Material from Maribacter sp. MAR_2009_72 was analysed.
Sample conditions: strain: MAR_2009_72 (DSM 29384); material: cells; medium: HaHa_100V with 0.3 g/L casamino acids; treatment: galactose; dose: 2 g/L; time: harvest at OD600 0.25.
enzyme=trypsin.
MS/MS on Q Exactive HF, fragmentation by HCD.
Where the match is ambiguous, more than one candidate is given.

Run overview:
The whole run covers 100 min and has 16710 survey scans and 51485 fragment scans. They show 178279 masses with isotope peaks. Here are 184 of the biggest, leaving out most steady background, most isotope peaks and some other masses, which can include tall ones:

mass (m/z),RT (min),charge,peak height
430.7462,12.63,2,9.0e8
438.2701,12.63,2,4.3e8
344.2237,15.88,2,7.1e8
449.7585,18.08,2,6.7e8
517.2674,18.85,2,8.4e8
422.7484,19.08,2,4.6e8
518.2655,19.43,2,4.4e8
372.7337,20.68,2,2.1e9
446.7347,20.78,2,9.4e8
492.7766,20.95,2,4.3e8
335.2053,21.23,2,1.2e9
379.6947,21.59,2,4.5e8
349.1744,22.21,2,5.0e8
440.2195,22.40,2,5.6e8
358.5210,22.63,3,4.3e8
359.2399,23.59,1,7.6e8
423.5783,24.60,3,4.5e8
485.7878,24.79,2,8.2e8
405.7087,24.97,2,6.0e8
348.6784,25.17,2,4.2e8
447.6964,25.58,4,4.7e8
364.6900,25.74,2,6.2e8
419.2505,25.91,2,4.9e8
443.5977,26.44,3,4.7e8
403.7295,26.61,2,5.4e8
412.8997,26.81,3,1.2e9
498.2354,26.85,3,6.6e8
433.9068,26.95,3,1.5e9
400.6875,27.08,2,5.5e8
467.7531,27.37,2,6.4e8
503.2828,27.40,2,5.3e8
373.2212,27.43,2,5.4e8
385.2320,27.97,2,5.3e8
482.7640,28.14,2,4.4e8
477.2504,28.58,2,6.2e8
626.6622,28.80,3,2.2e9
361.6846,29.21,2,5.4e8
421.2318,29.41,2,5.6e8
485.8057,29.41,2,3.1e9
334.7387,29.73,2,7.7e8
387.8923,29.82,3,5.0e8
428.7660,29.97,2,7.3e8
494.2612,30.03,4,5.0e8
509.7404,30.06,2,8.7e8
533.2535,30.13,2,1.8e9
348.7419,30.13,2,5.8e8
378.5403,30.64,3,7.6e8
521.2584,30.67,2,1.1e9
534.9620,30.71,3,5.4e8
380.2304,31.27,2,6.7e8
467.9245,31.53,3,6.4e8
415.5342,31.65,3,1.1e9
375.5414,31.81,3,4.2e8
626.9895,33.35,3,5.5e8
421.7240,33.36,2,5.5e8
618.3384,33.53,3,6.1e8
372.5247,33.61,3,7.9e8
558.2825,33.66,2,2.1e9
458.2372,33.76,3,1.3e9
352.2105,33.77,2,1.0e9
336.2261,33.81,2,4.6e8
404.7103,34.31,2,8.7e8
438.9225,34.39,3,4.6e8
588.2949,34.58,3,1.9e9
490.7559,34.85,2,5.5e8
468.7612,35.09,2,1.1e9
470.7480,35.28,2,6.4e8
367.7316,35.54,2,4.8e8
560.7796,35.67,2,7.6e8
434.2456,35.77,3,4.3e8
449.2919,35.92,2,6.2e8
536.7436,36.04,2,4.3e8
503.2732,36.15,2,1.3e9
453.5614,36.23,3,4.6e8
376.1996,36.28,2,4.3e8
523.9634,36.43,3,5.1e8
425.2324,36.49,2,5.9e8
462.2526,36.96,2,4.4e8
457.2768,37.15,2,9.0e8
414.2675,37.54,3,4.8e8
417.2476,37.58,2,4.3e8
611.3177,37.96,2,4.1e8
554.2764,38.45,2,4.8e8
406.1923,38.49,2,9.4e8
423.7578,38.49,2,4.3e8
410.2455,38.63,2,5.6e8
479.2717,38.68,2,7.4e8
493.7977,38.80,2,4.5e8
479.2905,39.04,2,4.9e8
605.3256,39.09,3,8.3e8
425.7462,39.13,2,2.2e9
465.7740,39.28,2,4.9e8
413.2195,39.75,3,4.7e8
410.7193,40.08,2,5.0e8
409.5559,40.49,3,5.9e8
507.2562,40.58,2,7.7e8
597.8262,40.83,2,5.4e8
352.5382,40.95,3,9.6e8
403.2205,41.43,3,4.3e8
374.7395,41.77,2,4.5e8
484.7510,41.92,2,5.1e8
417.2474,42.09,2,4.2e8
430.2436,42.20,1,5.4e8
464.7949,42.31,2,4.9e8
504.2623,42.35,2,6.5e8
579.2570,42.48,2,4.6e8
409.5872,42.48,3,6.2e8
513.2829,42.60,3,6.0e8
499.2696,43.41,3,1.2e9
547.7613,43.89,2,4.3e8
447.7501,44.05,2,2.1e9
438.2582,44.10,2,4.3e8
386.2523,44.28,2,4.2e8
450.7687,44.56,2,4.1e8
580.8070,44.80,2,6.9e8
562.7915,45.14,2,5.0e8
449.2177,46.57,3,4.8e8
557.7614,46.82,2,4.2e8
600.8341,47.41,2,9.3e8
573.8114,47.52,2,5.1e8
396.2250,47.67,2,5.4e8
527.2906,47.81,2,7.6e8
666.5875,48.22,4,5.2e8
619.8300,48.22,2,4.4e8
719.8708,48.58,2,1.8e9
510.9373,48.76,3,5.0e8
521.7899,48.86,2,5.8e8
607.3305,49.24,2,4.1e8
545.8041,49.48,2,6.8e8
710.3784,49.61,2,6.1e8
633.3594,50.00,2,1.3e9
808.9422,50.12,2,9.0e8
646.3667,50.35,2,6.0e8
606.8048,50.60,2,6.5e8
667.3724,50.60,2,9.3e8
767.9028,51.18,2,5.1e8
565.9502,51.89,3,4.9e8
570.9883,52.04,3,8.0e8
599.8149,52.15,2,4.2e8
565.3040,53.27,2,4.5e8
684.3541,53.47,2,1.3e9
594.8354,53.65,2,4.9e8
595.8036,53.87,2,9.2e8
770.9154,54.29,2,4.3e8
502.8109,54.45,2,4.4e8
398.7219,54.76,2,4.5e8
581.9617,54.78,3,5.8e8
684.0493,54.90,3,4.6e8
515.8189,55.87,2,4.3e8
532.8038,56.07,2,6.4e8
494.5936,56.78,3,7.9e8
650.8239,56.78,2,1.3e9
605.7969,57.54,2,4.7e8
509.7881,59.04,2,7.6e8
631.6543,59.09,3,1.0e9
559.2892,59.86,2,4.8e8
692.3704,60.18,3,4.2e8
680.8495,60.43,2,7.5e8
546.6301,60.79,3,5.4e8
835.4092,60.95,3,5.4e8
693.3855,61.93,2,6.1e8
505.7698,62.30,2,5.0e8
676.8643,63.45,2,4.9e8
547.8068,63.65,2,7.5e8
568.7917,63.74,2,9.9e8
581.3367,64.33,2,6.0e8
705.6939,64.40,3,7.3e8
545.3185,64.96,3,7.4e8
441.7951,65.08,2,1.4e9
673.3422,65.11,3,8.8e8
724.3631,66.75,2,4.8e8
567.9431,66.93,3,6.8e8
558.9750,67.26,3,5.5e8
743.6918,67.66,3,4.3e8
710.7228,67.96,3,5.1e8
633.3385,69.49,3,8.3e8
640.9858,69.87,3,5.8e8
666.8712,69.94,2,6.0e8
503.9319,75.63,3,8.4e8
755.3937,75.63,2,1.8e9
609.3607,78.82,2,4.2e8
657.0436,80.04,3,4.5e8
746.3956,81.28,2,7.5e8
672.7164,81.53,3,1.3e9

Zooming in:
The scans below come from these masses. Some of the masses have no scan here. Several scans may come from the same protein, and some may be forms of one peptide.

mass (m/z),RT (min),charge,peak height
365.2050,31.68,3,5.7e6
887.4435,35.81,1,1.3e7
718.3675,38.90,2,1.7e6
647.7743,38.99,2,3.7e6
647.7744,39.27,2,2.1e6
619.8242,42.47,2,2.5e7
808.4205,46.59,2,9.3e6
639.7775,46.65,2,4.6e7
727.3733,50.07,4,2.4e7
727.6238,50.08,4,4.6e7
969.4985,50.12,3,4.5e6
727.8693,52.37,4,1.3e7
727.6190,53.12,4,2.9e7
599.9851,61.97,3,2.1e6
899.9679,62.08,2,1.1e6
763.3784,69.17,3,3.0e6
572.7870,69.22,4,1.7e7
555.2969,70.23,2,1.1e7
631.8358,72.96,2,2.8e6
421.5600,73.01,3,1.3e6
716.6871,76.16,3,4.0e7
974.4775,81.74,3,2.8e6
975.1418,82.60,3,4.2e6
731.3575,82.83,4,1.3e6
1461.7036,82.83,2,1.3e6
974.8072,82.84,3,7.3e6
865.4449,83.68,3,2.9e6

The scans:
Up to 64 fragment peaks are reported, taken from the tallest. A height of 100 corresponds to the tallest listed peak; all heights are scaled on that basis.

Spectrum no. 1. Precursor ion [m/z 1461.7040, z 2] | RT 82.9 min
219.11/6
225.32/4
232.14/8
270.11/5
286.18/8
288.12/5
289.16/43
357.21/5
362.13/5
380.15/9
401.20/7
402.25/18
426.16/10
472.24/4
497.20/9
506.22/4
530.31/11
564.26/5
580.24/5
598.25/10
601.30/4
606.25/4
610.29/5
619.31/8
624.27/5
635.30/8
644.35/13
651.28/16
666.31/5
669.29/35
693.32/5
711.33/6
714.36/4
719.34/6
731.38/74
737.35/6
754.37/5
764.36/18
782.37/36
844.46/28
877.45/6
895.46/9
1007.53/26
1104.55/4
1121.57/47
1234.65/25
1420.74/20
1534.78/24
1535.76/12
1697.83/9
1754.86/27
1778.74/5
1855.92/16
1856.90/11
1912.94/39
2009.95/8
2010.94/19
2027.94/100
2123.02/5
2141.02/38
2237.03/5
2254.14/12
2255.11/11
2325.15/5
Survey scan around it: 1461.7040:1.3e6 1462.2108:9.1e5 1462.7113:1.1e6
Annotated peaks:
- 232.14: y(2) +GR
- 289.16: y(3) +G
- 402.25: y(4) +I
- 530.31: y(5) +Q
- 644.35: y(6) +N
- 731.38: y(7) +S
- 844.46: y(8) +I
- 1007.53: y(9) +Y
- 1121.57: y(10) +N
- 1234.65: y(11) +L
- 1420.74: y(12) +W
- 1534.78: y(13) +N
- 1697.83: y(14) +Y
- 1754.86: y(15) +G
- 1855.92: y(16) +T
- 1912.94: y(17) +G
- 2027.94: y(18) +N(deam)
- 2141.02: y(19) +I
- 2254.14: y(20) +L
- 2325.15: y(21) +A
- 219.11: b(2) +AF
- 497.20: b(4) +YD
- 598.25: b(5) +T
- 669.29: b(6) +A
- 782.37: b(7) +L
- 895.46: b(8) +I
- 714.36: y(7)-NH3
- 1104.55: y(10)-NH3
- 2009.95: y(18)-H2O
- 2010.94: y(18)-NH3
- 2123.02: y(19)-H2O
- 580.24: b(5)-H2O
- 651.28: b(6)-H2O
- 764.36: b(7)-H2O
- 877.45: b(8)-H2O
- 754.37: a(7)
- 270.11: int(DTA-H2O)
- 286.18: int(TAL)
- 288.12: int(DTA)
- 362.13: int(YDT-H2O)
- 380.15: int(YDT)
- 401.20: int(DTAL)
- 426.16: int(FYD)
Proposed peptide: AFYDTALIN(deam)GTGYNWLNYISNQIGGR [strong]

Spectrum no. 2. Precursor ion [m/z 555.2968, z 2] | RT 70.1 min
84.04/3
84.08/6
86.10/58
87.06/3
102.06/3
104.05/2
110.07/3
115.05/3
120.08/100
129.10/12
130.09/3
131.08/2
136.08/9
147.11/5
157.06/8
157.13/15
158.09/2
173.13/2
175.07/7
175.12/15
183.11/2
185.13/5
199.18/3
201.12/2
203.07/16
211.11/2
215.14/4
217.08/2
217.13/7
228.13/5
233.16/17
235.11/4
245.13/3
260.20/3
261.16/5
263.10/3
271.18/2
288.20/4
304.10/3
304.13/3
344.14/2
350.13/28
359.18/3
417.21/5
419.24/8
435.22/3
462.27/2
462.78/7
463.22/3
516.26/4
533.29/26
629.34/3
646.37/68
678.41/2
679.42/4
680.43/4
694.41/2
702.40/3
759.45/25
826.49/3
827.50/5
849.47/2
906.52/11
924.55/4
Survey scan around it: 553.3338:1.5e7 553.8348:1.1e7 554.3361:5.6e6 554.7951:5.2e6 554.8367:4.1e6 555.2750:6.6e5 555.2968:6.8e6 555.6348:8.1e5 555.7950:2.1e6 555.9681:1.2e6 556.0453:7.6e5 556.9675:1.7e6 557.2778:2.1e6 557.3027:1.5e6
Annotated peaks:
- 175.12: y(1) +R
- 288.20: y(2) +L
- 533.29: y(4) +NM
- 646.37: y(5) +L
- 759.45: y(6) +I
- 906.52: y(7) +F
- 203.07: b(2) +SD
- 350.13: b(3) +F
- 463.22: b(4) +I
- 158.09: y(1)-NH3
- 271.18: y(2)-NH3
- 516.26: y(4)-NH3
- 629.34: y(5)-NH3
- 175.07: a(2)
- 435.22: a(4)
- 228.13: int(LN)
- 233.16: int(FI-CO)
- 235.11: int(DF-CO)
- 261.16: int(FI)
- 263.10: int(DF)
- 359.18: int(LNM)
- 86.10: imm L/I
- 87.06: imm N
- 104.05: imm M
- 120.08: imm F
Proposed peptide: SDFILNMLR via the M+1 peak [very strong]

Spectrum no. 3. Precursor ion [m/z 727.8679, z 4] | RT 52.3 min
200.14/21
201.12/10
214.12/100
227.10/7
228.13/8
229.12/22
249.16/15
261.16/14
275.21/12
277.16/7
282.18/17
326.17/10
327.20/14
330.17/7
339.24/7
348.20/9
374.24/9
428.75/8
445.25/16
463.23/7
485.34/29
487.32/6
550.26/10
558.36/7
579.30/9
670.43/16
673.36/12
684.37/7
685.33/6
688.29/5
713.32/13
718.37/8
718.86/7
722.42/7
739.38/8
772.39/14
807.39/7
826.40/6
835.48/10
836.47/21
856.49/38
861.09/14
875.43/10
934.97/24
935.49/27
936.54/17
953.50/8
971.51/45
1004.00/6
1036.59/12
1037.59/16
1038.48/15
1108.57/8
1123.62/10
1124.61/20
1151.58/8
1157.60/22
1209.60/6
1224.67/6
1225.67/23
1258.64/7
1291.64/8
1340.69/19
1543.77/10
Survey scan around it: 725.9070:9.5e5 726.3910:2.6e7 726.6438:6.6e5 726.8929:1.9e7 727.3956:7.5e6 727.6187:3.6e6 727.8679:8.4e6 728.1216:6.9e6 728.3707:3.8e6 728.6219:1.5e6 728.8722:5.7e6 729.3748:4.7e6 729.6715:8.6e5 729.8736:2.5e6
Annotated peaks:
- 275.21: y(2) +KK
- 485.34: y(4) +PI
- 670.43: y(6) +GQ
- 856.49: y(8) +GE
- 428.75: y(8)++
- 971.51: y(9) +N(deam)
- 1157.60: y(10) +W
- 579.30: y(10)++
- 1258.64: y(11) +T
- 1543.77: y(14) +PTS
- 772.39: y(14)++
- 934.97: y(17)++ +PEV
- 1108.57: y(20)++ +PLH
- 739.38: y(20)+++
- 1209.60: y(22)++ +SD
- 861.09: y(23)+++ +Y
- 214.12: b(2) +VN
- 327.20: b(3) +I
- 953.50: y(9)-H2O
- 200.14: int(NI-CO)
- 201.12: int(EV-CO)
- 227.10: int(PE)
- 228.13: int(NI)
- 229.12: int(EV)
- 249.16: int(IY-CO)
- 277.16: int(IY)
- 326.17: int(DPL)
- 339.24: int(PIK)
- 348.20: int(PLH)
- 463.23: int(DPLH)
- 688.29: int(PTSTWN(deam))
Proposed peptide: VNIYSDPLHPEVPTSTWN(deam)GEGQPIKK via the M+1 peak [strong]

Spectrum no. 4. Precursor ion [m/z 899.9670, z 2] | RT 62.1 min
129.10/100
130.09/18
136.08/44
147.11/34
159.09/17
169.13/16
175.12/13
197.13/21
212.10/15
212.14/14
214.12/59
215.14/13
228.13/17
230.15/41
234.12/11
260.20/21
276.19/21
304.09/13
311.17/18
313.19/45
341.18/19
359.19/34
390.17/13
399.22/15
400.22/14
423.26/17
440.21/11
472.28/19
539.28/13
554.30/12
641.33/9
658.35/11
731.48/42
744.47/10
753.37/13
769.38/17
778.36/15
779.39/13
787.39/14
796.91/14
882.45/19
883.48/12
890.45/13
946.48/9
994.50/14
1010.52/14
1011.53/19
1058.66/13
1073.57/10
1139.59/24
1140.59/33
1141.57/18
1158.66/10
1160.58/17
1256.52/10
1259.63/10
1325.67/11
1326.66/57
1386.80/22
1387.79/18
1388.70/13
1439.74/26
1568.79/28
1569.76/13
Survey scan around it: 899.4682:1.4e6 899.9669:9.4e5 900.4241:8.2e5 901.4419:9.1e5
Annotated peaks:
- 147.11: y(1) +K
- 260.20: y(2) +L
- 423.26: y(3) +Y
- 554.30: y(4) +M
- 769.38: y(6) +NT
- 1010.52: y(8) +QL
- 1139.59: y(9) +E
- 1325.67: y(10) +W
- 230.15: b(2) +TK
- 359.19: b(3) +E
- 472.28: b(4) +L
- 658.35: b(5) +W
- 787.39: b(6) +E
- 129.10: y(1)-H2O
- 130.09: y(1)-NH3
- 212.14: b(2)-H2O
- 341.18: b(3)-H2O
- 641.33: b(5)-NH3
- 1011.53: b(8)-NH3
- 890.45: p-NH3++
- 136.08: imm Y
- 159.09: imm W
- 1140.59: y(9) M+1
Proposed peptide: TKELWEQLNTMYLK via the M+2 peak [moderate]; alternatively TKELWEQLN(deam)TMYLK via the M+1 peak [very weak]; alternatively TKELWEQ(deam)LNTMYLK via the M+1 peak [very weak]
Either deamidation, or the instrument picked a heavier isotope.

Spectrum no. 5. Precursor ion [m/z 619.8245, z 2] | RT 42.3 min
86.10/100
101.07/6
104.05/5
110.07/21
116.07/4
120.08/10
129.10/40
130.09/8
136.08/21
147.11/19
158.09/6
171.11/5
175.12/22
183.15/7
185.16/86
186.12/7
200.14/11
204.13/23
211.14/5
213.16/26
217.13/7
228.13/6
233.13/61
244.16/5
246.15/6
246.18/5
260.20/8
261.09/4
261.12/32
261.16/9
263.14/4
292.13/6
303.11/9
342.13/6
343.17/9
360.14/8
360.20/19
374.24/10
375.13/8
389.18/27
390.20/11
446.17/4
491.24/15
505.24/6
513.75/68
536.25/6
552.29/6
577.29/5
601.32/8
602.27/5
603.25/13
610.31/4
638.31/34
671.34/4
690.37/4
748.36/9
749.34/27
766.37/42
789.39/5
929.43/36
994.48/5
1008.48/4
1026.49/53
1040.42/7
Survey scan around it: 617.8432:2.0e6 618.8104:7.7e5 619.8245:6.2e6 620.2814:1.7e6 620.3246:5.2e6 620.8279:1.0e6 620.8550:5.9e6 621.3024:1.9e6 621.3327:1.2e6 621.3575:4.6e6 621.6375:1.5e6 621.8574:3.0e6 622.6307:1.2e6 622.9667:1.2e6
Annotated peaks:
- 147.11: y(1) +K
- 204.13: y(2) +G
- 390.20: y(4) +GE
- 491.24: y(5) +T
- 638.31: y(6) +F
- 766.37: y(7) +Q
- 929.43: y(8) +Y
- 1026.49: y(9) +P
- 513.75: y(9)++
- 213.16: b(2) +IV
- 129.10: y(1)-H2O
- 130.09: y(1)-NH3
- 186.12: y(2)-H2O
- 748.36: y(7)-H2O
- 749.34: y(7)-NH3
- 1008.48: y(9)-H2O
- 505.24: y(9)-NH3++
- 185.16: a(2)
- 233.13: int(PY-CO)
- 261.12: int(PY)
- 292.13: int(YQ)
- 389.18: int(PYQ)
- 536.25: int(PYQF)
- 86.10: imm L/I
- 101.07: imm Q
- 120.08: imm F
- 136.08: imm Y
Proposed peptide: IVPYQFTGEGK [very strong]

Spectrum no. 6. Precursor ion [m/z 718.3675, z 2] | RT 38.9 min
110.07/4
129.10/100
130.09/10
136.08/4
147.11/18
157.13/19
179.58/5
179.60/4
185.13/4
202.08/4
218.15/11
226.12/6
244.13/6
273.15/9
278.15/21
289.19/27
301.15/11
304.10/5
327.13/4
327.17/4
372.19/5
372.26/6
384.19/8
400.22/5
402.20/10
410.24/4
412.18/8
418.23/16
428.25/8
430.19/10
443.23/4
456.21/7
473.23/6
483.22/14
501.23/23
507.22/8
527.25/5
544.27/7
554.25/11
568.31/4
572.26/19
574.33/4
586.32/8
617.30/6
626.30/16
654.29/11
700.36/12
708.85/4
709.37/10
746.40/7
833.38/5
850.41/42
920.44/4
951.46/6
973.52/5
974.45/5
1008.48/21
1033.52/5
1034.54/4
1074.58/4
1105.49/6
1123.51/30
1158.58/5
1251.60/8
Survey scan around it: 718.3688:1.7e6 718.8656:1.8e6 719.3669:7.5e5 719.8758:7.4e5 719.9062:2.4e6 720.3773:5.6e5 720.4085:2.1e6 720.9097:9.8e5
Annotated peaks:
- 147.11: y(1) +K
- 278.15: y(2) +M
- 507.22: y(4) +ND
- 654.29: y(5) +F
- 850.41: y(7) +PV
- 951.46: y(8) +T
- 1008.48: y(9) +G
- 1123.51: y(10) +D
- 1251.60: y(11) +K
- 626.30: y(11)++
- 185.13: b(2) +AL
- 428.25: b(4) +KD
- 586.32: b(6) +GT
- 1158.58: b(11)
- 129.10: y(1)-H2O
- 130.09: y(1)-NH3
- 833.38: y(7)-NH3
- 1105.49: y(10)-H2O
- 617.30: y(11)-H2O++
- 410.24: b(4)-H2O
- 568.31: b(6)-H2O
- 157.13: a(2)
- 709.37: p-H2O++
- 301.15: int(KDG)
- 402.20: int(KDGT)
Proposed peptide: ALKDGTPVFNDMK [very strong]

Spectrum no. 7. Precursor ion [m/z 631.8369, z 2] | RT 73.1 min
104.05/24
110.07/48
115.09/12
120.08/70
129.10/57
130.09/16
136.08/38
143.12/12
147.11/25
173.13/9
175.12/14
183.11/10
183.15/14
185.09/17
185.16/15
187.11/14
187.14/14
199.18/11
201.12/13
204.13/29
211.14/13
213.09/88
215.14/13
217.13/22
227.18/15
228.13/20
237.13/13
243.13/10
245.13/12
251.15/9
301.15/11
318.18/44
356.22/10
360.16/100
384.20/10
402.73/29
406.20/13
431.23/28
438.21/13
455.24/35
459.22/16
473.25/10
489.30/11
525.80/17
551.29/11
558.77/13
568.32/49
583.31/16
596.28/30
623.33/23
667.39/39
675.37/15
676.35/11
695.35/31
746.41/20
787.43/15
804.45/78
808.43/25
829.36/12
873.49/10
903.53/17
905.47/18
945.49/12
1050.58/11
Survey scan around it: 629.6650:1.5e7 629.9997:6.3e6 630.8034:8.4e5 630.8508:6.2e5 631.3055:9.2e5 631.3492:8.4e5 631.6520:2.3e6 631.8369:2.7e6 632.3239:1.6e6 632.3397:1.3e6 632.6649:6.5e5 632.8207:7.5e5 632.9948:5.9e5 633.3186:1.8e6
Annotated peaks:
- 147.11: y(1) +K
- 204.13: y(2) +G
- 318.18: y(3) +N
- 455.24: y(4) +H
- 568.32: y(5) +L
- 667.39: y(6) +V
- 804.45: y(7) +H
- 402.73: y(7)++
- 903.53: y(8) +V
- 1050.58: y(9) +F
- 525.80: y(9)++
- 583.31: y(10)++ +D
- 213.09: b(2) +PD
- 360.16: b(3) +F
- 459.22: b(4) +V
- 596.28: b(5) +H
- 695.35: b(6) +V
- 808.43: b(7) +L
- 945.49: b(8) +H
- 473.25: b(8)++
- 129.10: y(1)-H2O
- 130.09: y(1)-NH3
- 187.11: y(2)-NH3
- 301.15: y(3)-NH3
- 438.21: y(4)-NH3
- 551.29: y(5)-NH3
- 787.43: y(7)-NH3
- 185.09: a(2)
- 431.23: a(4)
- 623.33: p-NH3++
- 237.13: int(VH)
- 251.15: int(LH)
- 384.20: int(FVH)
- 110.07: imm H
- 120.08: imm F
Proposed peptide: PDFVHVLHNGK [very strong]

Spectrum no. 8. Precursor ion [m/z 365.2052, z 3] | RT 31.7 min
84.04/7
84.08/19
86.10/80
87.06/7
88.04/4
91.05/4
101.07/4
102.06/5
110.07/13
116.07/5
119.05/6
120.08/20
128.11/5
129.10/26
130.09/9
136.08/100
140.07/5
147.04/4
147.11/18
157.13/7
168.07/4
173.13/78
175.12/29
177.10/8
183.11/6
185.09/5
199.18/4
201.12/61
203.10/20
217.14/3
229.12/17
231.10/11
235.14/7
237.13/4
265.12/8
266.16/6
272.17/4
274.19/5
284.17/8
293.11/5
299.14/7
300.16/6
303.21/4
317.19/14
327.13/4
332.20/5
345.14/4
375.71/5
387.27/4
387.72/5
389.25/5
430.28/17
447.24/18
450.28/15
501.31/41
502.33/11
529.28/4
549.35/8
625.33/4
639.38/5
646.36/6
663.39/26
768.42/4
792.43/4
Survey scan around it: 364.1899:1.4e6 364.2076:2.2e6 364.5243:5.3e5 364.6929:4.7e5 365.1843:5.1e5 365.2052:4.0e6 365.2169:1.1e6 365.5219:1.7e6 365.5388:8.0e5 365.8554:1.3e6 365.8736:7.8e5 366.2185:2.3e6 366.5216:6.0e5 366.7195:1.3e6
Annotated peaks:
- 175.12: y(1) +R
- 303.21: y(2) +K
- 450.28: y(3) +F
- 549.35: y(4) +V
- 663.39: y(5) +N
- 332.20: y(5)++
- 792.43: y(6) +E
- 447.24: y(7)++ +T
- 201.12: b(2) +SI
- 646.36: y(5)-NH3
- 387.72: y(6)-H2O++
- 183.11: b(2)-H2O
- 173.13: a(2)
- 203.10: int(TE-CO)
- 231.10: int(TE)
- 345.14: int(TEN)
- 84.04: imm E-H2O
- 84.08: imm K-NH3
- 86.10: imm L/I
- 87.06: imm N
- 102.06: imm E
- 120.08: imm F
Proposed peptide: SITENVFKR [very strong]

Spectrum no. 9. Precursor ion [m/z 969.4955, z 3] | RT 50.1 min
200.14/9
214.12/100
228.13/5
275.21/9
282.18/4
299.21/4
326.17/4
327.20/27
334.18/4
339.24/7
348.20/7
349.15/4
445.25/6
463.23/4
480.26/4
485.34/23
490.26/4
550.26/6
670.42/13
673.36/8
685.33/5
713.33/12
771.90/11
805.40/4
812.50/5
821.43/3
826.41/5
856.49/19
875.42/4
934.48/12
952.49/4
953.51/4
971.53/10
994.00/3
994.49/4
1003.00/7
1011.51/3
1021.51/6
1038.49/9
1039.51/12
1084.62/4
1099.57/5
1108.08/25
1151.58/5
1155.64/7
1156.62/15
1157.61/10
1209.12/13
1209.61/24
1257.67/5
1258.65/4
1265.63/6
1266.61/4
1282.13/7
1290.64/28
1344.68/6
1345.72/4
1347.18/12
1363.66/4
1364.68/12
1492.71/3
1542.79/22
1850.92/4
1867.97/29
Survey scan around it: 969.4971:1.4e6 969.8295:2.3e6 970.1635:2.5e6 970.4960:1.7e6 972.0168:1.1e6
Annotated peaks:
- 275.21: y(2) +KK
- 485.34: y(4) +PI
- 670.42: y(6) +GQ
- 856.49: y(8) +GE
- 1156.62: y(10) +WN
- 1257.67: y(11) +T
- 1344.68: y(12) +S
- 1542.79: y(14) +PT
- 771.90: y(14)++
- 821.43: y(15)++ +V
- 1867.97: y(17) +PE
- 934.48: y(17)++
- 1003.00: y(18)++ +H
- 1108.08: y(20)++ +PL
- 1209.12: y(22)++ +SD
- 1290.64: y(23)++ +Y
- 1347.18: y(24)++ +I
- 214.12: b(2) +VN
- 327.20: b(3) +I
- 490.26: b(4) +Y
- 1039.51: b(9)
- 1265.63: b(11) +PE
- 1364.68: b(12) +V
- 953.51: y(9)-NH3
- 1850.92: y(17)-NH3
- 994.00: y(18)-H2O++
- 994.49: y(18)-NH3++
- 1099.57: y(20)-NH3++
- 1282.13: y(23)-NH3++
- 1021.51: b(9)-H2O
- 299.21: a(3)
- 200.14: int(NI-CO)
- 228.13: int(NI)
- 326.17: int(DPL)
- 339.24: int(PIK)
- 348.20: int(PLH)
- 463.23: int(DPLH)
- 673.36: int(PLHPEV)
- 1209.61: y(22)++ M+1
Proposed peptide: VNIYSDPLHPEVPTSTWNGEGQPIKK [very strong]

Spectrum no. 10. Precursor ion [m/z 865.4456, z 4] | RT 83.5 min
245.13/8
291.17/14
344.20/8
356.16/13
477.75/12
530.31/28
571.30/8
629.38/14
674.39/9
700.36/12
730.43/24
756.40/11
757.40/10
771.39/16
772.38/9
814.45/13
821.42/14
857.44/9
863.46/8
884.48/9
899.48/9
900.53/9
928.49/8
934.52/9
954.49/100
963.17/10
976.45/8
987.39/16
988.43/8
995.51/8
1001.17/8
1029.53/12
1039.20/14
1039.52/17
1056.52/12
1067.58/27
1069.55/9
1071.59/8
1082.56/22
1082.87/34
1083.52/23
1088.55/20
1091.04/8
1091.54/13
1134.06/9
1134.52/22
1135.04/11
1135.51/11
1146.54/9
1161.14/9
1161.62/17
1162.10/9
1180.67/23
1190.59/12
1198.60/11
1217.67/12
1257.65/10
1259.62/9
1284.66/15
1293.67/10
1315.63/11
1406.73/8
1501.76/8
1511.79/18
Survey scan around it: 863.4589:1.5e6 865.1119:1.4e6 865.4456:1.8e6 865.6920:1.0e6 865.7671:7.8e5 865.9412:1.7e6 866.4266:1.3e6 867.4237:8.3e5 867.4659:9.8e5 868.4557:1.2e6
Annotated peaks: none
Proposed peptide: no peptide assigned

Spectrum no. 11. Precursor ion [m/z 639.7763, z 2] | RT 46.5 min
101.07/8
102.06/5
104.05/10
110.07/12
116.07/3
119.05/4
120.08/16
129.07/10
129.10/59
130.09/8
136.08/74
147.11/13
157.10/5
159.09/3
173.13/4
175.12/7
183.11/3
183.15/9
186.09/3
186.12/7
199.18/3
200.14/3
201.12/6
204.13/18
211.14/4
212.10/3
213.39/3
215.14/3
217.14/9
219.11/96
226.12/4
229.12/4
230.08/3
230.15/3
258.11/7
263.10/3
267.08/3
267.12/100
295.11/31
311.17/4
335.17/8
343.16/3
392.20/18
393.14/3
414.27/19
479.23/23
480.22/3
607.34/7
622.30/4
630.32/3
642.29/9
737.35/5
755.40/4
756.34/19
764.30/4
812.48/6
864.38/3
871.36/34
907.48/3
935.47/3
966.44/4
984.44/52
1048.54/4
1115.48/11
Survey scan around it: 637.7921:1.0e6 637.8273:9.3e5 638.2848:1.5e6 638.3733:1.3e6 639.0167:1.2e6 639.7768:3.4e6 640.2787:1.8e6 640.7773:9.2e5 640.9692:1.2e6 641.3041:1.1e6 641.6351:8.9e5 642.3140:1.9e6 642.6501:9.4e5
Annotated peaks:
- 147.11: y(1) +K
- 204.13: y(2) +G
- 335.17: y(3) +M
- 392.20: y(4) +G
- 479.23: y(5) +S
- 642.29: y(6) +Y
- 756.34: y(7) +N
- 871.36: y(8) +D
- 984.44: y(9) +L
- 1115.48: y(10) +M
- 295.11: b(2) +YM
- 129.10: y(1)-H2O
- 130.09: y(1)-NH3
- 186.12: y(2)-H2O
- 966.44: y(9)-H2O
- 267.12: a(2)
- 201.12: int(LD-CO)
- 229.12: int(LD)
- 230.08: int(DN)
- 343.16: int(LDN)
- 393.14: int(DNY)
- 104.05: imm M
- 136.08: imm Y
Proposed peptide: YMLDNYSGMGK [very strong]

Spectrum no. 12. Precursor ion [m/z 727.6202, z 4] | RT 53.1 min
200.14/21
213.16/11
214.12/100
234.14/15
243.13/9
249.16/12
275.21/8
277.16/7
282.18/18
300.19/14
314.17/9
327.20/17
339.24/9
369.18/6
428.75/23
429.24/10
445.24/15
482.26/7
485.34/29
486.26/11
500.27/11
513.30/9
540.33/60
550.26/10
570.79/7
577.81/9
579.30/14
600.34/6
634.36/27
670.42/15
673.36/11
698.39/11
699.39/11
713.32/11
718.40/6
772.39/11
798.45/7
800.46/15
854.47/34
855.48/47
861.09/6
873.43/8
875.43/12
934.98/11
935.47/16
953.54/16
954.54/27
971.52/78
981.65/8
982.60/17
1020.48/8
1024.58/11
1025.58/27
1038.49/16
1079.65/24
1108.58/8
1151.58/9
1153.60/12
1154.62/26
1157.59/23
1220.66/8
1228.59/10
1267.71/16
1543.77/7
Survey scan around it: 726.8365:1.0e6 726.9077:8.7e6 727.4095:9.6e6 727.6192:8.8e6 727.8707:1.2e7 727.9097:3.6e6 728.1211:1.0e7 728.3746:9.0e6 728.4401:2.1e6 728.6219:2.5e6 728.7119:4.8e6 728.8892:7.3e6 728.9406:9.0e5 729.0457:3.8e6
Relative to scan 9, this peptide measures about 0.99 Da heavier. The peaks in common include scan 9's b(2), b(3), y(2), y(4) and y(6). Shifted by that mass, divided by the ion's charge: scan 9's y(10) to 1157.59, y(14) to 1543.77, y(14)++ to 772.39, y(17)++ to 934.98, y(20)++ to 1108.58.
Annotated peaks:
- 275.21: y(2) +KK
- 485.34: y(4) +PI
- 670.42: y(6) +GQ
- 428.75: y(8)++ +GE
- 971.52: y(9) +N(deam)
- 486.26: y(9)++
- 1157.59: y(10) +W
- 579.30: y(10)++
- 1543.77: y(14)
- 772.39: y(14)++
- 934.98: y(17)++ +PEV
- 1108.58: y(20)++ +PLH
- 861.09: y(23)+++ +YSD
- 214.12: b(2) +VN
- 327.20: b(3) +I
- 570.79: y(10)-NH3++
- 339.24: int(PIK)
- 673.36: int(PLHPEV)
- 935.47: y(17)++ M+1
Proposed peptide: VNIYSDPLHPEVPTSTWN(deam)GEGQPIKK [moderate]

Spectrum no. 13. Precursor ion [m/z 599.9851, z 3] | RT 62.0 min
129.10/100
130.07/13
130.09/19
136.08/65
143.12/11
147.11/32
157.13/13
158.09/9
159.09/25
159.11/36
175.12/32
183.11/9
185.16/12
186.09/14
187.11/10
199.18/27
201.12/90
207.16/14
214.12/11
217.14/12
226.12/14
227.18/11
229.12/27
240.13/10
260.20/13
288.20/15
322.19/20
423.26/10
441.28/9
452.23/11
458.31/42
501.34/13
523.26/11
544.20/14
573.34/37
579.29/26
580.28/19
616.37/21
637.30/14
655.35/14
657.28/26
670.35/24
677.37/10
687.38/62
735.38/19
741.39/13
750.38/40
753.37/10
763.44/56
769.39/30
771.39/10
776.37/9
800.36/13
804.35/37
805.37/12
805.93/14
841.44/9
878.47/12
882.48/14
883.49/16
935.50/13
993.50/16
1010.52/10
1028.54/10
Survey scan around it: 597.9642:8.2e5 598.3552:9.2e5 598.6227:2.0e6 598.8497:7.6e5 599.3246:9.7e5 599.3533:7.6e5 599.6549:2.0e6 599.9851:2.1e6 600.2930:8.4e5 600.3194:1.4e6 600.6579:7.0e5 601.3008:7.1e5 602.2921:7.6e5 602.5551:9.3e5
Annotated peaks:
- 147.11: y(1) +K
- 260.20: y(2) +L
- 423.26: y(3) +Y
- 655.35: y(5) +TM
- 769.39: y(6) +N
- 882.48: y(7) +L
- 1028.54: b(8)
- 129.10: y(1)-H2O
- 130.09: y(1)-NH3
- 993.50: y(8)-NH3
- 136.08: imm Y
- 159.09: imm W
- 883.49: y(7) M+1
Proposed peptide: TKELWEQLNTMYLK via the M+1 peak [strong]

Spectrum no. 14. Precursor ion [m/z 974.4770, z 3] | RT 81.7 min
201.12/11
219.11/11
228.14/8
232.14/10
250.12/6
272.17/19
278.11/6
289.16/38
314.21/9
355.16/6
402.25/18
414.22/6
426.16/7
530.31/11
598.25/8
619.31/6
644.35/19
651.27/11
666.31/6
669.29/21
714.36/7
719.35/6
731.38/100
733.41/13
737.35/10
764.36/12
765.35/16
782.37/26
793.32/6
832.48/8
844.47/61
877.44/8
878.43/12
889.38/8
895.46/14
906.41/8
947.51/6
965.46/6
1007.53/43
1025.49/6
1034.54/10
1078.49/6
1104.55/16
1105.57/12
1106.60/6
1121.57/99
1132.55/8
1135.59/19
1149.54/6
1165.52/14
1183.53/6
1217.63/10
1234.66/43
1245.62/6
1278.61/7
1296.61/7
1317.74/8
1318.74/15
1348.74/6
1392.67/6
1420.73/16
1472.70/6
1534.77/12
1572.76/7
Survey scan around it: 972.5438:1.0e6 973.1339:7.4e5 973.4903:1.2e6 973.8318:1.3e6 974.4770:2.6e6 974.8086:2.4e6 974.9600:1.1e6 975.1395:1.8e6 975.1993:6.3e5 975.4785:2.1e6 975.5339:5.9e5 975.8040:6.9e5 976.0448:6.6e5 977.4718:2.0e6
Against scan 1, this peptide measures about 0.98 Da lighter. Recurring here: that scan's y(6), y(7), y(8), y(9), y(10), y(11), y(12) and y(13).
Annotated peaks:
- 232.14: y(2) +GR
- 289.16: y(3) +G
- 402.25: y(4) +I
- 530.31: y(5) +Q
- 644.35: y(6) +N
- 731.38: y(7) +S
- 844.47: y(8) +I
- 1007.53: y(9) +Y
- 1121.57: y(10) +N
- 1234.66: y(11) +L
- 1420.73: y(12) +W
- 1534.77: y(13) +N
- 219.11: b(2) +AF
- 598.25: b(5) +YDT
- 669.29: b(6) +A
- 782.37: b(7) +L
- 895.46: b(8) +I
- 1104.55: y(10)-NH3
- 1217.63: y(11)-NH3
- 764.36: b(7)-H2O
- 201.12: int(IS)
- 228.14: int(IN)
- 250.12: int(YN-CO)
- 278.11: int(YN)
- 414.22: int(NWL)
Proposed peptide: AFYDTALINGTGYNWLNYISNQIGGR [very strong]

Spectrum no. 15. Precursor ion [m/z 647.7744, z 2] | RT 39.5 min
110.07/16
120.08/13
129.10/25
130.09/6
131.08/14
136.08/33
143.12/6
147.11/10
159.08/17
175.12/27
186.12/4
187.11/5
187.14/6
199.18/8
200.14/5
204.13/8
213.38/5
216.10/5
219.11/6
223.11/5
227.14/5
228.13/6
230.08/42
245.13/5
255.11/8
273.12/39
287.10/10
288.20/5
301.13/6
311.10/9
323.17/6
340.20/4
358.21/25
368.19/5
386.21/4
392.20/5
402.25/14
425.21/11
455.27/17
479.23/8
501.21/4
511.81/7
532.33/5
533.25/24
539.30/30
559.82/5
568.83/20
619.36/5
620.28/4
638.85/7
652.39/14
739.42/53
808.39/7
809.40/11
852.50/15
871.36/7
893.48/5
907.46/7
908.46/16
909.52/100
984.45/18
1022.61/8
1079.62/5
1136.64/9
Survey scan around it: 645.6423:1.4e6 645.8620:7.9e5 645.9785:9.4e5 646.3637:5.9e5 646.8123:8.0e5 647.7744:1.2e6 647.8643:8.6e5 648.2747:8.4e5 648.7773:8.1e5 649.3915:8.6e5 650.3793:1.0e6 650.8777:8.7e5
Relative to scan 11, this peptide measures about 16.00 Da heavier. Recurring here: that scan's y(1), y(2), y(4), y(5), y(8) and y(9). Moved by the same mass: that scan's b(2) to 311.10.
Annotated peaks:
- 147.11: y(1) +K
- 204.13: y(2) +G
- 392.20: y(4) +GM
- 479.23: y(5) +S
- 871.36: y(8) +DNY
- 984.45: y(9) +L
- 311.10: b(2) +YM(ox)
- 129.10: y(1)-H2O
- 130.09: y(1)-NH3
- 186.12: y(2)-H2O
- 187.11: y(2)-NH3
- 136.08: imm Y
Proposed peptide: YM(ox)LDNYSGMGK [strong]

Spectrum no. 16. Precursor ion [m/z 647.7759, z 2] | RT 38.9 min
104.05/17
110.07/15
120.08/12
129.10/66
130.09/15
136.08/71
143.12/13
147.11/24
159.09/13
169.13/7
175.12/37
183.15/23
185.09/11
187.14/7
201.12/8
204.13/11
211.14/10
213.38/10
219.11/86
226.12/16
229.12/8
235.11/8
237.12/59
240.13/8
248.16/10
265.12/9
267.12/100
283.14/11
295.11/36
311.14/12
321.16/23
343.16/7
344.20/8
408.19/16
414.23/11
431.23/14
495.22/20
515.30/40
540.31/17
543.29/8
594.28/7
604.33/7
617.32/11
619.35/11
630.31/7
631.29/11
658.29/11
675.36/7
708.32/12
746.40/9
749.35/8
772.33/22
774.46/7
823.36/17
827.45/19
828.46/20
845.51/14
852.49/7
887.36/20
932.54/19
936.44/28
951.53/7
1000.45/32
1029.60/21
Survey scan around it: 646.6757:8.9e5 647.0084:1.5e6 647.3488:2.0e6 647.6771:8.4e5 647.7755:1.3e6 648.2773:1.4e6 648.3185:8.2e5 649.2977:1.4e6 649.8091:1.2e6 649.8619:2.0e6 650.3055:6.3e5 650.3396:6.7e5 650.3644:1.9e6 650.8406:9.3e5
Relative to scan 11, the neutral mass is about 16.00 Da heavier. The peaks in common include scan 11's b(2), y(1) and y(2). Moved by the same mass: scan 11's y(5) to 495.22, y(6) to 658.29, y(7) to 772.33, y(9) to 1000.45.
Annotated peaks:
- 147.11: y(1) +K
- 204.13: y(2) +G
- 495.22: y(5) +SGM(ox)
- 658.29: y(6) +Y
- 772.33: y(7) +N
- 1000.45: y(9) +LD
- 295.11: b(2) +YM
- 408.19: b(3) +L
- 887.36: b(7)
- 129.10: y(1)-H2O
- 130.09: y(1)-NH3
- 431.23: y(5)-CH4SO
- 823.36: y(8)-CH4SO
- 936.44: y(9)-CH4SO
- 267.12: a(2)
- 343.16: int(LDN)
- 104.05: imm M
- 136.08: imm Y
Proposed peptide: YMLDNYSGM(ox)GK [very strong]

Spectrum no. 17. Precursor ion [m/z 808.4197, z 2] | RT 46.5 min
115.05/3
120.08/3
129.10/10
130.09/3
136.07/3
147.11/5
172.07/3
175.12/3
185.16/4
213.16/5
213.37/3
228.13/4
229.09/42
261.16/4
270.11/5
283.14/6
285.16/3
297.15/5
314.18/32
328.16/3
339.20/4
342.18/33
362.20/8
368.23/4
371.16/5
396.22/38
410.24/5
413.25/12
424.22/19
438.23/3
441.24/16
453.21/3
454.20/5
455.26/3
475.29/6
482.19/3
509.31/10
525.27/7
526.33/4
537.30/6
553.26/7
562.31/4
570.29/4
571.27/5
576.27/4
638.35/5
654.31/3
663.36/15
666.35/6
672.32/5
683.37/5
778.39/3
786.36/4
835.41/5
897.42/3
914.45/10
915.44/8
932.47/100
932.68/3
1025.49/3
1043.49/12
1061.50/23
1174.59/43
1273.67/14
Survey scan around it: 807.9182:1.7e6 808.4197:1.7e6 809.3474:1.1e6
Annotated peaks:
- 147.11: y(1) +K
- 261.16: y(2) +N
- 362.20: y(3) +T
- 475.29: y(4) +L
- 562.31: y(5) +S
- 663.36: y(6) +T
- 778.39: y(7) +D
- 835.41: y(8) +G
- 932.47: y(9) +P
- 1061.50: y(10) +E
- 1174.59: y(11) +L
- 1273.67: y(12) +V
- 115.05: b(2) +GG
- 229.09: b(3) +N
- 342.18: b(4) +L
- 441.24: b(5) +V
- 683.37: b(7) +LE
- 129.10: y(1)-H2O
- 130.09: y(1)-NH3
- 914.45: y(9)-H2O
- 915.44: y(9)-NH3
- 1043.49: y(10)-H2O
- 424.22: b(5)-NH3
- 537.30: b(6)-NH3
- 666.35: b(7)-NH3
- 314.18: a(4)
- 413.25: a(5)
- 172.07: int(GN)
- 185.16: int(LV-CO)
- 213.16: int(LV)
- 228.13: int(NL)
- 270.11: int(PGD)
- 371.16: int(PGDT)
- 571.27: int(PGDTSL)
Proposed peptide: GGNLVLEPGDTSLTNK via the M+1 peak [very strong]

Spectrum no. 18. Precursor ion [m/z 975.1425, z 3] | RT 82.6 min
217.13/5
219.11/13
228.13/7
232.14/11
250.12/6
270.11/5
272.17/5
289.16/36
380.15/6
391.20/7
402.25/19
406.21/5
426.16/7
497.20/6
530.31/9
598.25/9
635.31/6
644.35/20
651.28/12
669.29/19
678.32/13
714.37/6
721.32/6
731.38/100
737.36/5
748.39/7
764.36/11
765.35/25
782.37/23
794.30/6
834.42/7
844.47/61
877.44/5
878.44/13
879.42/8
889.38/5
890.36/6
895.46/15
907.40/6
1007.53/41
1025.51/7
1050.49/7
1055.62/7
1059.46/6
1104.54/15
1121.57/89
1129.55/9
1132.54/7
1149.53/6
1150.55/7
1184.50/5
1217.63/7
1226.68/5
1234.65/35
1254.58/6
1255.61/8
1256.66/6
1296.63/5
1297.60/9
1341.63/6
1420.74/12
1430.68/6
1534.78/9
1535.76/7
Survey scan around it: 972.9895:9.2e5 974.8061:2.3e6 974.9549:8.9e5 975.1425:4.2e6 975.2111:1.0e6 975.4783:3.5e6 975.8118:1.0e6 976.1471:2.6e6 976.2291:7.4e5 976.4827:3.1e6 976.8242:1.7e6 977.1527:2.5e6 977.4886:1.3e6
Annotated peaks:
- 232.14: y(2) +GR
- 289.16: y(3) +G
- 402.25: y(4) +I
- 530.31: y(5) +Q
- 644.35: y(6) +N
- 731.38: y(7) +S
- 844.47: y(8) +I
- 1007.53: y(9) +Y
- 1121.57: y(10) +N
- 1234.65: y(11) +L
- 1420.74: y(12) +W
- 1534.78: y(13) +N
- 219.11: b(2) +AF
- 497.20: b(4) +YD
- 598.25: b(5) +T
- 669.29: b(6) +A
- 782.37: b(7) +L
- 895.46: b(8) +I
- 1104.54: y(10)-NH3
- 1217.63: y(11)-NH3
- 651.28: b(6)-H2O
- 764.36: b(7)-H2O
- 877.44: b(8)-H2O
- 1050.49: b(10)-NH3
- 1150.55: b(11)-H2O
- 228.13: int(LN)
- 380.15: int(YDT)
- 391.20: int(LNY)
- 878.44: b(8)-H2O M+1
Proposed peptide: AFYDTALIN(deam)GTGYNWLNYISNQIGGR via the M+1 peak [moderate]; alternatively AFYDTALINGTGYN(deam)WLNYISNQIGGR via the M+1 peak [very weak]

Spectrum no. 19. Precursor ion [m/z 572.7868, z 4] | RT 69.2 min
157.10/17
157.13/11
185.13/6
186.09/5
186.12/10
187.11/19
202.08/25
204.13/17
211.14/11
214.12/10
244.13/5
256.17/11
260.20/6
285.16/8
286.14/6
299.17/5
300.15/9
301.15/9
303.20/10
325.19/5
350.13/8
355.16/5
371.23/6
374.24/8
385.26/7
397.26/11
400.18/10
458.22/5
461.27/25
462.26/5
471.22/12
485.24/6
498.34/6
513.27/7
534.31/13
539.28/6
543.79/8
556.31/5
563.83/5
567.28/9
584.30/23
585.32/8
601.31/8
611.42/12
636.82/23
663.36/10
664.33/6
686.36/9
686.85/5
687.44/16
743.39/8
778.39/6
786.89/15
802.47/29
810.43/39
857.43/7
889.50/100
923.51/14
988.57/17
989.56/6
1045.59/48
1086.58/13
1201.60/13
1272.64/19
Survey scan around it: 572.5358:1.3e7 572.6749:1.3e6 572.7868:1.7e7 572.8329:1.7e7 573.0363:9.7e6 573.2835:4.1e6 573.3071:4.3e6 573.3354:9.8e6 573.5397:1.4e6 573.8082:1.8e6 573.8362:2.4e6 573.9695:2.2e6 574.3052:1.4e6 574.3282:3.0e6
Annotated peaks:
- 260.20: y(2) +LK
- 397.26: y(3) +H
- 534.31: y(4) +H
- 663.36: y(5) +E
- 810.43: y(6) +F
- 923.51: y(7) +I
- 462.26: y(7)++
- 1086.58: y(8) +Y
- 543.79: y(8)++
- 1201.60: y(9) +D
- 601.31: y(9)++
- 1272.64: y(10) +A
- 636.82: y(10)++
- 686.36: y(11)++ +V
- 743.39: y(12)++ +N
- 786.89: y(13)++ +S
- 185.13: b(2) +IA
- 300.15: b(3) +D
- 513.27: b(5) +VN
- 584.30: b(6) +A
- 778.39: y(13)-NH3++
- 567.28: b(6)-NH3
- 157.13: a(2)
- 556.31: a(6)
- 285.16: int(VNA)
- 286.14: int(ADV)
- 301.15: int(SNV)
- 350.13: int(ADY)
- 400.18: int(ADVN)
Proposed peptide: IADVNAMSNVADYIFEHHLK via the M+1 peak [very strong]

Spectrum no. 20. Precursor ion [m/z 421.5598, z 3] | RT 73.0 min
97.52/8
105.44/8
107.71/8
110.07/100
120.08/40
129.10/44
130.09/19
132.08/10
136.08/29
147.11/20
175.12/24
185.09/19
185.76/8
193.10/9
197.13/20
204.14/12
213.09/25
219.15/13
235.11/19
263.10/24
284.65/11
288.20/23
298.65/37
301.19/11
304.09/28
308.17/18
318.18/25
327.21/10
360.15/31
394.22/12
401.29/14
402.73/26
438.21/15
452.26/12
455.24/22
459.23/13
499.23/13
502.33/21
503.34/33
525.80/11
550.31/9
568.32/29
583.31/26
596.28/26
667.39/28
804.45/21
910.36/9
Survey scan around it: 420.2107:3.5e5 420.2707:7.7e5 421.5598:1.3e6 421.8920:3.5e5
The same neutral mass as scan 7, at another charge and at about the same time. The peaks in common include that scan's y(3), y(4), y(5), y(6), y(7), y(7)++, y(9)++ and y(10)++.
Annotated peaks:
- 147.11: y(1) +K
- 204.14: y(2) +G
- 318.18: y(3) +N
- 455.24: y(4) +H
- 568.32: y(5) +L
- 667.39: y(6) +V
- 804.45: y(7) +H
- 402.73: y(7)++
- 452.26: y(8)++ +V
- 525.80: y(9)++ +F
- 583.31: y(10)++ +D
- 213.09: b(2) +PD
- 360.15: b(3) +F
- 459.23: b(4) +V
- 596.28: b(5) +H
- 298.65: b(5)++
- 129.10: y(1)-H2O
- 130.09: y(1)-NH3
- 438.21: y(4)-NH3
- 394.22: y(7)-NH3++
- 185.09: a(2)
- 235.11: int(DF-CO)
- 263.10: int(DF)
- 499.23: int(DFVH)
- 110.07: imm H
- 120.08: imm F
Proposed peptide: PDFVHVLHNGK [very strong]

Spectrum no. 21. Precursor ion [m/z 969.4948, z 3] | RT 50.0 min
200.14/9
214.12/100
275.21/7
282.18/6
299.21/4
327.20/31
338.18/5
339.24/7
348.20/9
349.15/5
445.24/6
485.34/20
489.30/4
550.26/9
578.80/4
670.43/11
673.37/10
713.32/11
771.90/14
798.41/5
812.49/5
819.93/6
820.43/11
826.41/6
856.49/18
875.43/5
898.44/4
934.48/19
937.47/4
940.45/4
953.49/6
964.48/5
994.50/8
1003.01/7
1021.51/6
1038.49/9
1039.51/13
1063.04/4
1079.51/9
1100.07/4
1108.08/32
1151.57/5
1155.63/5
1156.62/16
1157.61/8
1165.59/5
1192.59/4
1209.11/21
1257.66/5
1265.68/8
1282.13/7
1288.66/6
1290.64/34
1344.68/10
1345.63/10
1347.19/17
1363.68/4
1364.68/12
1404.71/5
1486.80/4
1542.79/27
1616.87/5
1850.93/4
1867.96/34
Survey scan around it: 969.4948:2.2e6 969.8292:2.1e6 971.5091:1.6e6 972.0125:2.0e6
The same precursor as scan 9 and at about the same time. Recurring here: scan 9's y(14)++, y(17), y(17)++, y(18)++, y(20)++, y(22)++, y(23)++ and y(24)++.
Annotated peaks:
- 275.21: y(2) +KK
- 485.34: y(4) +PI
- 670.43: y(6) +GQ
- 856.49: y(8) +GE
- 1156.62: y(10) +WN
- 578.80: y(10)++
- 1257.66: y(11) +T
- 1344.68: y(12) +S
- 1542.79: y(14) +PT
- 771.90: y(14)++
- 1867.96: y(17) +PEV
- 934.48: y(17)++
- 1003.01: y(18)++ +H
- 1108.08: y(20)++ +PL
- 1165.59: y(21)++ +D
- 1209.11: y(22)++ +S
- 1290.64: y(23)++ +Y
- 1347.19: y(24)++ +I
- 214.12: b(2) +VN
- 327.20: b(3) +I
- 1039.51: b(9)
- 1364.68: b(12) +PEV
- 1850.93: y(17)-NH3
- 994.50: y(18)-NH3++
- 1282.13: y(23)-NH3++
- 1021.51: b(9)-H2O
- 299.21: a(3)
- 339.24: int(PIK)
- 348.20: int(PLH)
- 673.37: int(PLHPEV)
Proposed peptide: VNIYSDPLHPEVPTSTWNGEGQPIKK [very strong]

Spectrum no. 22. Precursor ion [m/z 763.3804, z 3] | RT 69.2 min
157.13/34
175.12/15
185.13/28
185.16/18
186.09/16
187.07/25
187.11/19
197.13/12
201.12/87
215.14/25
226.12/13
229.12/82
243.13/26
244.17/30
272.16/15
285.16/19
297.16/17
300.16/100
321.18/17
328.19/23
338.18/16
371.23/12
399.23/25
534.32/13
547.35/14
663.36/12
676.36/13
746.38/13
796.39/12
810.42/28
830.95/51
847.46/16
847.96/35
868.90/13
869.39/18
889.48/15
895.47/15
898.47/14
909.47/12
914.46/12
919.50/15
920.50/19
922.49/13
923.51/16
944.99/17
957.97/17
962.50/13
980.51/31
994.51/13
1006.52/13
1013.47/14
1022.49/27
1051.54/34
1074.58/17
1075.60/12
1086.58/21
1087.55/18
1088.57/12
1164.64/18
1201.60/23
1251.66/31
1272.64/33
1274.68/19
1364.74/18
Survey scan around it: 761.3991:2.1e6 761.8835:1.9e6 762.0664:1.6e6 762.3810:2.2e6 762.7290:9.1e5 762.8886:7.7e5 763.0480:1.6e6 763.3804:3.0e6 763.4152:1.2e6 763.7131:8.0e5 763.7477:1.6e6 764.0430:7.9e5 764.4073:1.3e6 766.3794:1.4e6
Annotated peaks:
- 534.32: y(4)
- 663.36: y(5) +E
- 810.42: y(6) +F
- 923.51: y(7) +I
- 1086.58: y(8) +Y
- 1201.60: y(9) +D
- 1272.64: y(10) +A
- 185.13: b(2) +IA
- 300.16: b(3) +D
- 399.23: b(4) +V
- 157.13: a(2)
- 272.16: a(3)
- 371.23: a(4)
- 285.16: int(VNA)
Proposed peptide: IADVNAMSNVADYIFEHHLK via the M+1 peak [strong]

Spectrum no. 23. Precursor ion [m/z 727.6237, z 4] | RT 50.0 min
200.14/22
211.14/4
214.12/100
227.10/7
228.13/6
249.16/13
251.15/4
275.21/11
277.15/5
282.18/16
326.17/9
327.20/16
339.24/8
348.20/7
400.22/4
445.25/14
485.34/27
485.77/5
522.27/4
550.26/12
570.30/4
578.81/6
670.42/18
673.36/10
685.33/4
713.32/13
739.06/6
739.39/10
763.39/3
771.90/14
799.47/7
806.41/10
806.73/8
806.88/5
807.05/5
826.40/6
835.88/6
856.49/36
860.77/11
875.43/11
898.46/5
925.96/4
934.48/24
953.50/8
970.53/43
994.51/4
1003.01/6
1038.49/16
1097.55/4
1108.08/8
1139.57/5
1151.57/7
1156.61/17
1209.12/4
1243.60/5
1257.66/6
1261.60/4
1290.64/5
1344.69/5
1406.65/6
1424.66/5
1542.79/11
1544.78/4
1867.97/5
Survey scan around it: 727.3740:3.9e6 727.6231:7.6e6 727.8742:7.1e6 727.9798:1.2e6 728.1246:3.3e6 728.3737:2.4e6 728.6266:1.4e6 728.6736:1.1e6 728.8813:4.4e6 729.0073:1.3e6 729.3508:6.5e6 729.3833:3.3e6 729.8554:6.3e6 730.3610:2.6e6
Annotated peaks:
- 275.21: y(2) +KK
- 485.34: y(4) +PI
- 670.42: y(6) +GQ
- 799.47: y(7) +E
- 856.49: y(8) +G
- 970.53: y(9) +N
- 485.77: y(9)++
- 1156.61: y(10) +W
- 578.81: y(10)++
- 1257.66: y(11) +T
- 1344.69: y(12) +S
- 1542.79: y(14) +PT
- 771.90: y(14)++
- 934.48: y(17)++ +PEV
- 1003.01: y(18)++ +H
- 1108.08: y(20)++ +PL
- 739.06: y(20)+++
- 806.41: y(22)+++ +SD
- 1290.64: y(23)++ +Y
- 860.77: y(23)+++
- 898.46: y(24)+++ +I
- 214.12: b(2) +VN
- 327.20: b(3) +I
- 953.50: y(9)-NH3
- 570.30: y(10)-NH3++
- 763.39: y(14)-NH3++
- 925.96: y(17)-NH3++
- 1544.78: b(14)-H2O
- 200.14: int(NI-CO)
- 211.14: int(PL)
- 227.10: int(PE)
- 228.13: int(NI)
- 249.16: int(IY-CO)
- 251.15: int(LH)
- 277.15: int(IY)
- 326.17: int(DPL)
- 339.24: int(PIK)
- 348.20: int(PLH)
- 673.36: int(PLHPEV)
- 739.39: y(20)+++ M+1
Proposed peptide: VNIYSDPLHPEVPTSTWNGEGQPIKK via the M+1 peak [very strong]

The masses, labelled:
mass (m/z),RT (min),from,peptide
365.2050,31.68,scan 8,SITENVFKR
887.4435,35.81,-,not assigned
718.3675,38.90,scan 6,ALKDGTPVFNDMK
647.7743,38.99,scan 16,YMLDNYSGM(ox)GK
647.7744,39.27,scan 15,YM(ox)LDNYSGMGK
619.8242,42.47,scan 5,IVPYQFTGEGK
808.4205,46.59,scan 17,GGNLVLEPGDTSLTNK via the M+1 peak
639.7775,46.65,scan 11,YMLDNYSGMGK
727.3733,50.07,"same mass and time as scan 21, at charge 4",VNIYSDPLHPEVPTSTWNGEGQPIKK
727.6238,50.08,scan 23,VNIYSDPLHPEVPTSTWNGEGQPIKK via the M+1 peak
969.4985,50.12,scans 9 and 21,VNIYSDPLHPEVPTSTWNGEGQPIKK
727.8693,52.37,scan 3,VNIYSDPLHPEVPTSTWN(deam)GEGQPIKK via the M+1 peak
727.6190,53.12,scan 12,VNIYSDPLHPEVPTSTWN(deam)GEGQPIKK (uncertain)
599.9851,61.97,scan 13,TKELWEQLNTMYLK via the M+1 peak
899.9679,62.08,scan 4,TKELWEQLNTMYLK via the M+2 peak (uncertain)
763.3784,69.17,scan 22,IADVNAMSNVADYIFEHHLK via the M+1 peak
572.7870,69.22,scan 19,IADVNAMSNVADYIFEHHLK via the M+1 peak
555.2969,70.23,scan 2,SDFILNMLR via the M+1 peak
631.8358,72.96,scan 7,PDFVHVLHNGK
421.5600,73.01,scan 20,PDFVHVLHNGK
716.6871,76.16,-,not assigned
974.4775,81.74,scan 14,AFYDTALINGTGYNWLNYISNQIGGR
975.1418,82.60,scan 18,AFYDTALIN(deam)GTGYNWLNYISNQIGGR via the M+1 peak (uncertain)
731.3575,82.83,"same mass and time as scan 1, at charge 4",AFYDTALIN(deam)GTGYNWLNYISNQIGGR
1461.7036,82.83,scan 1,AFYDTALIN(deam)GTGYNWLNYISNQIGGR
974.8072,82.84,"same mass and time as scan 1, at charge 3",AFYDTALIN(deam)GTGYNWLNYISNQIGGR
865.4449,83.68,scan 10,not assigned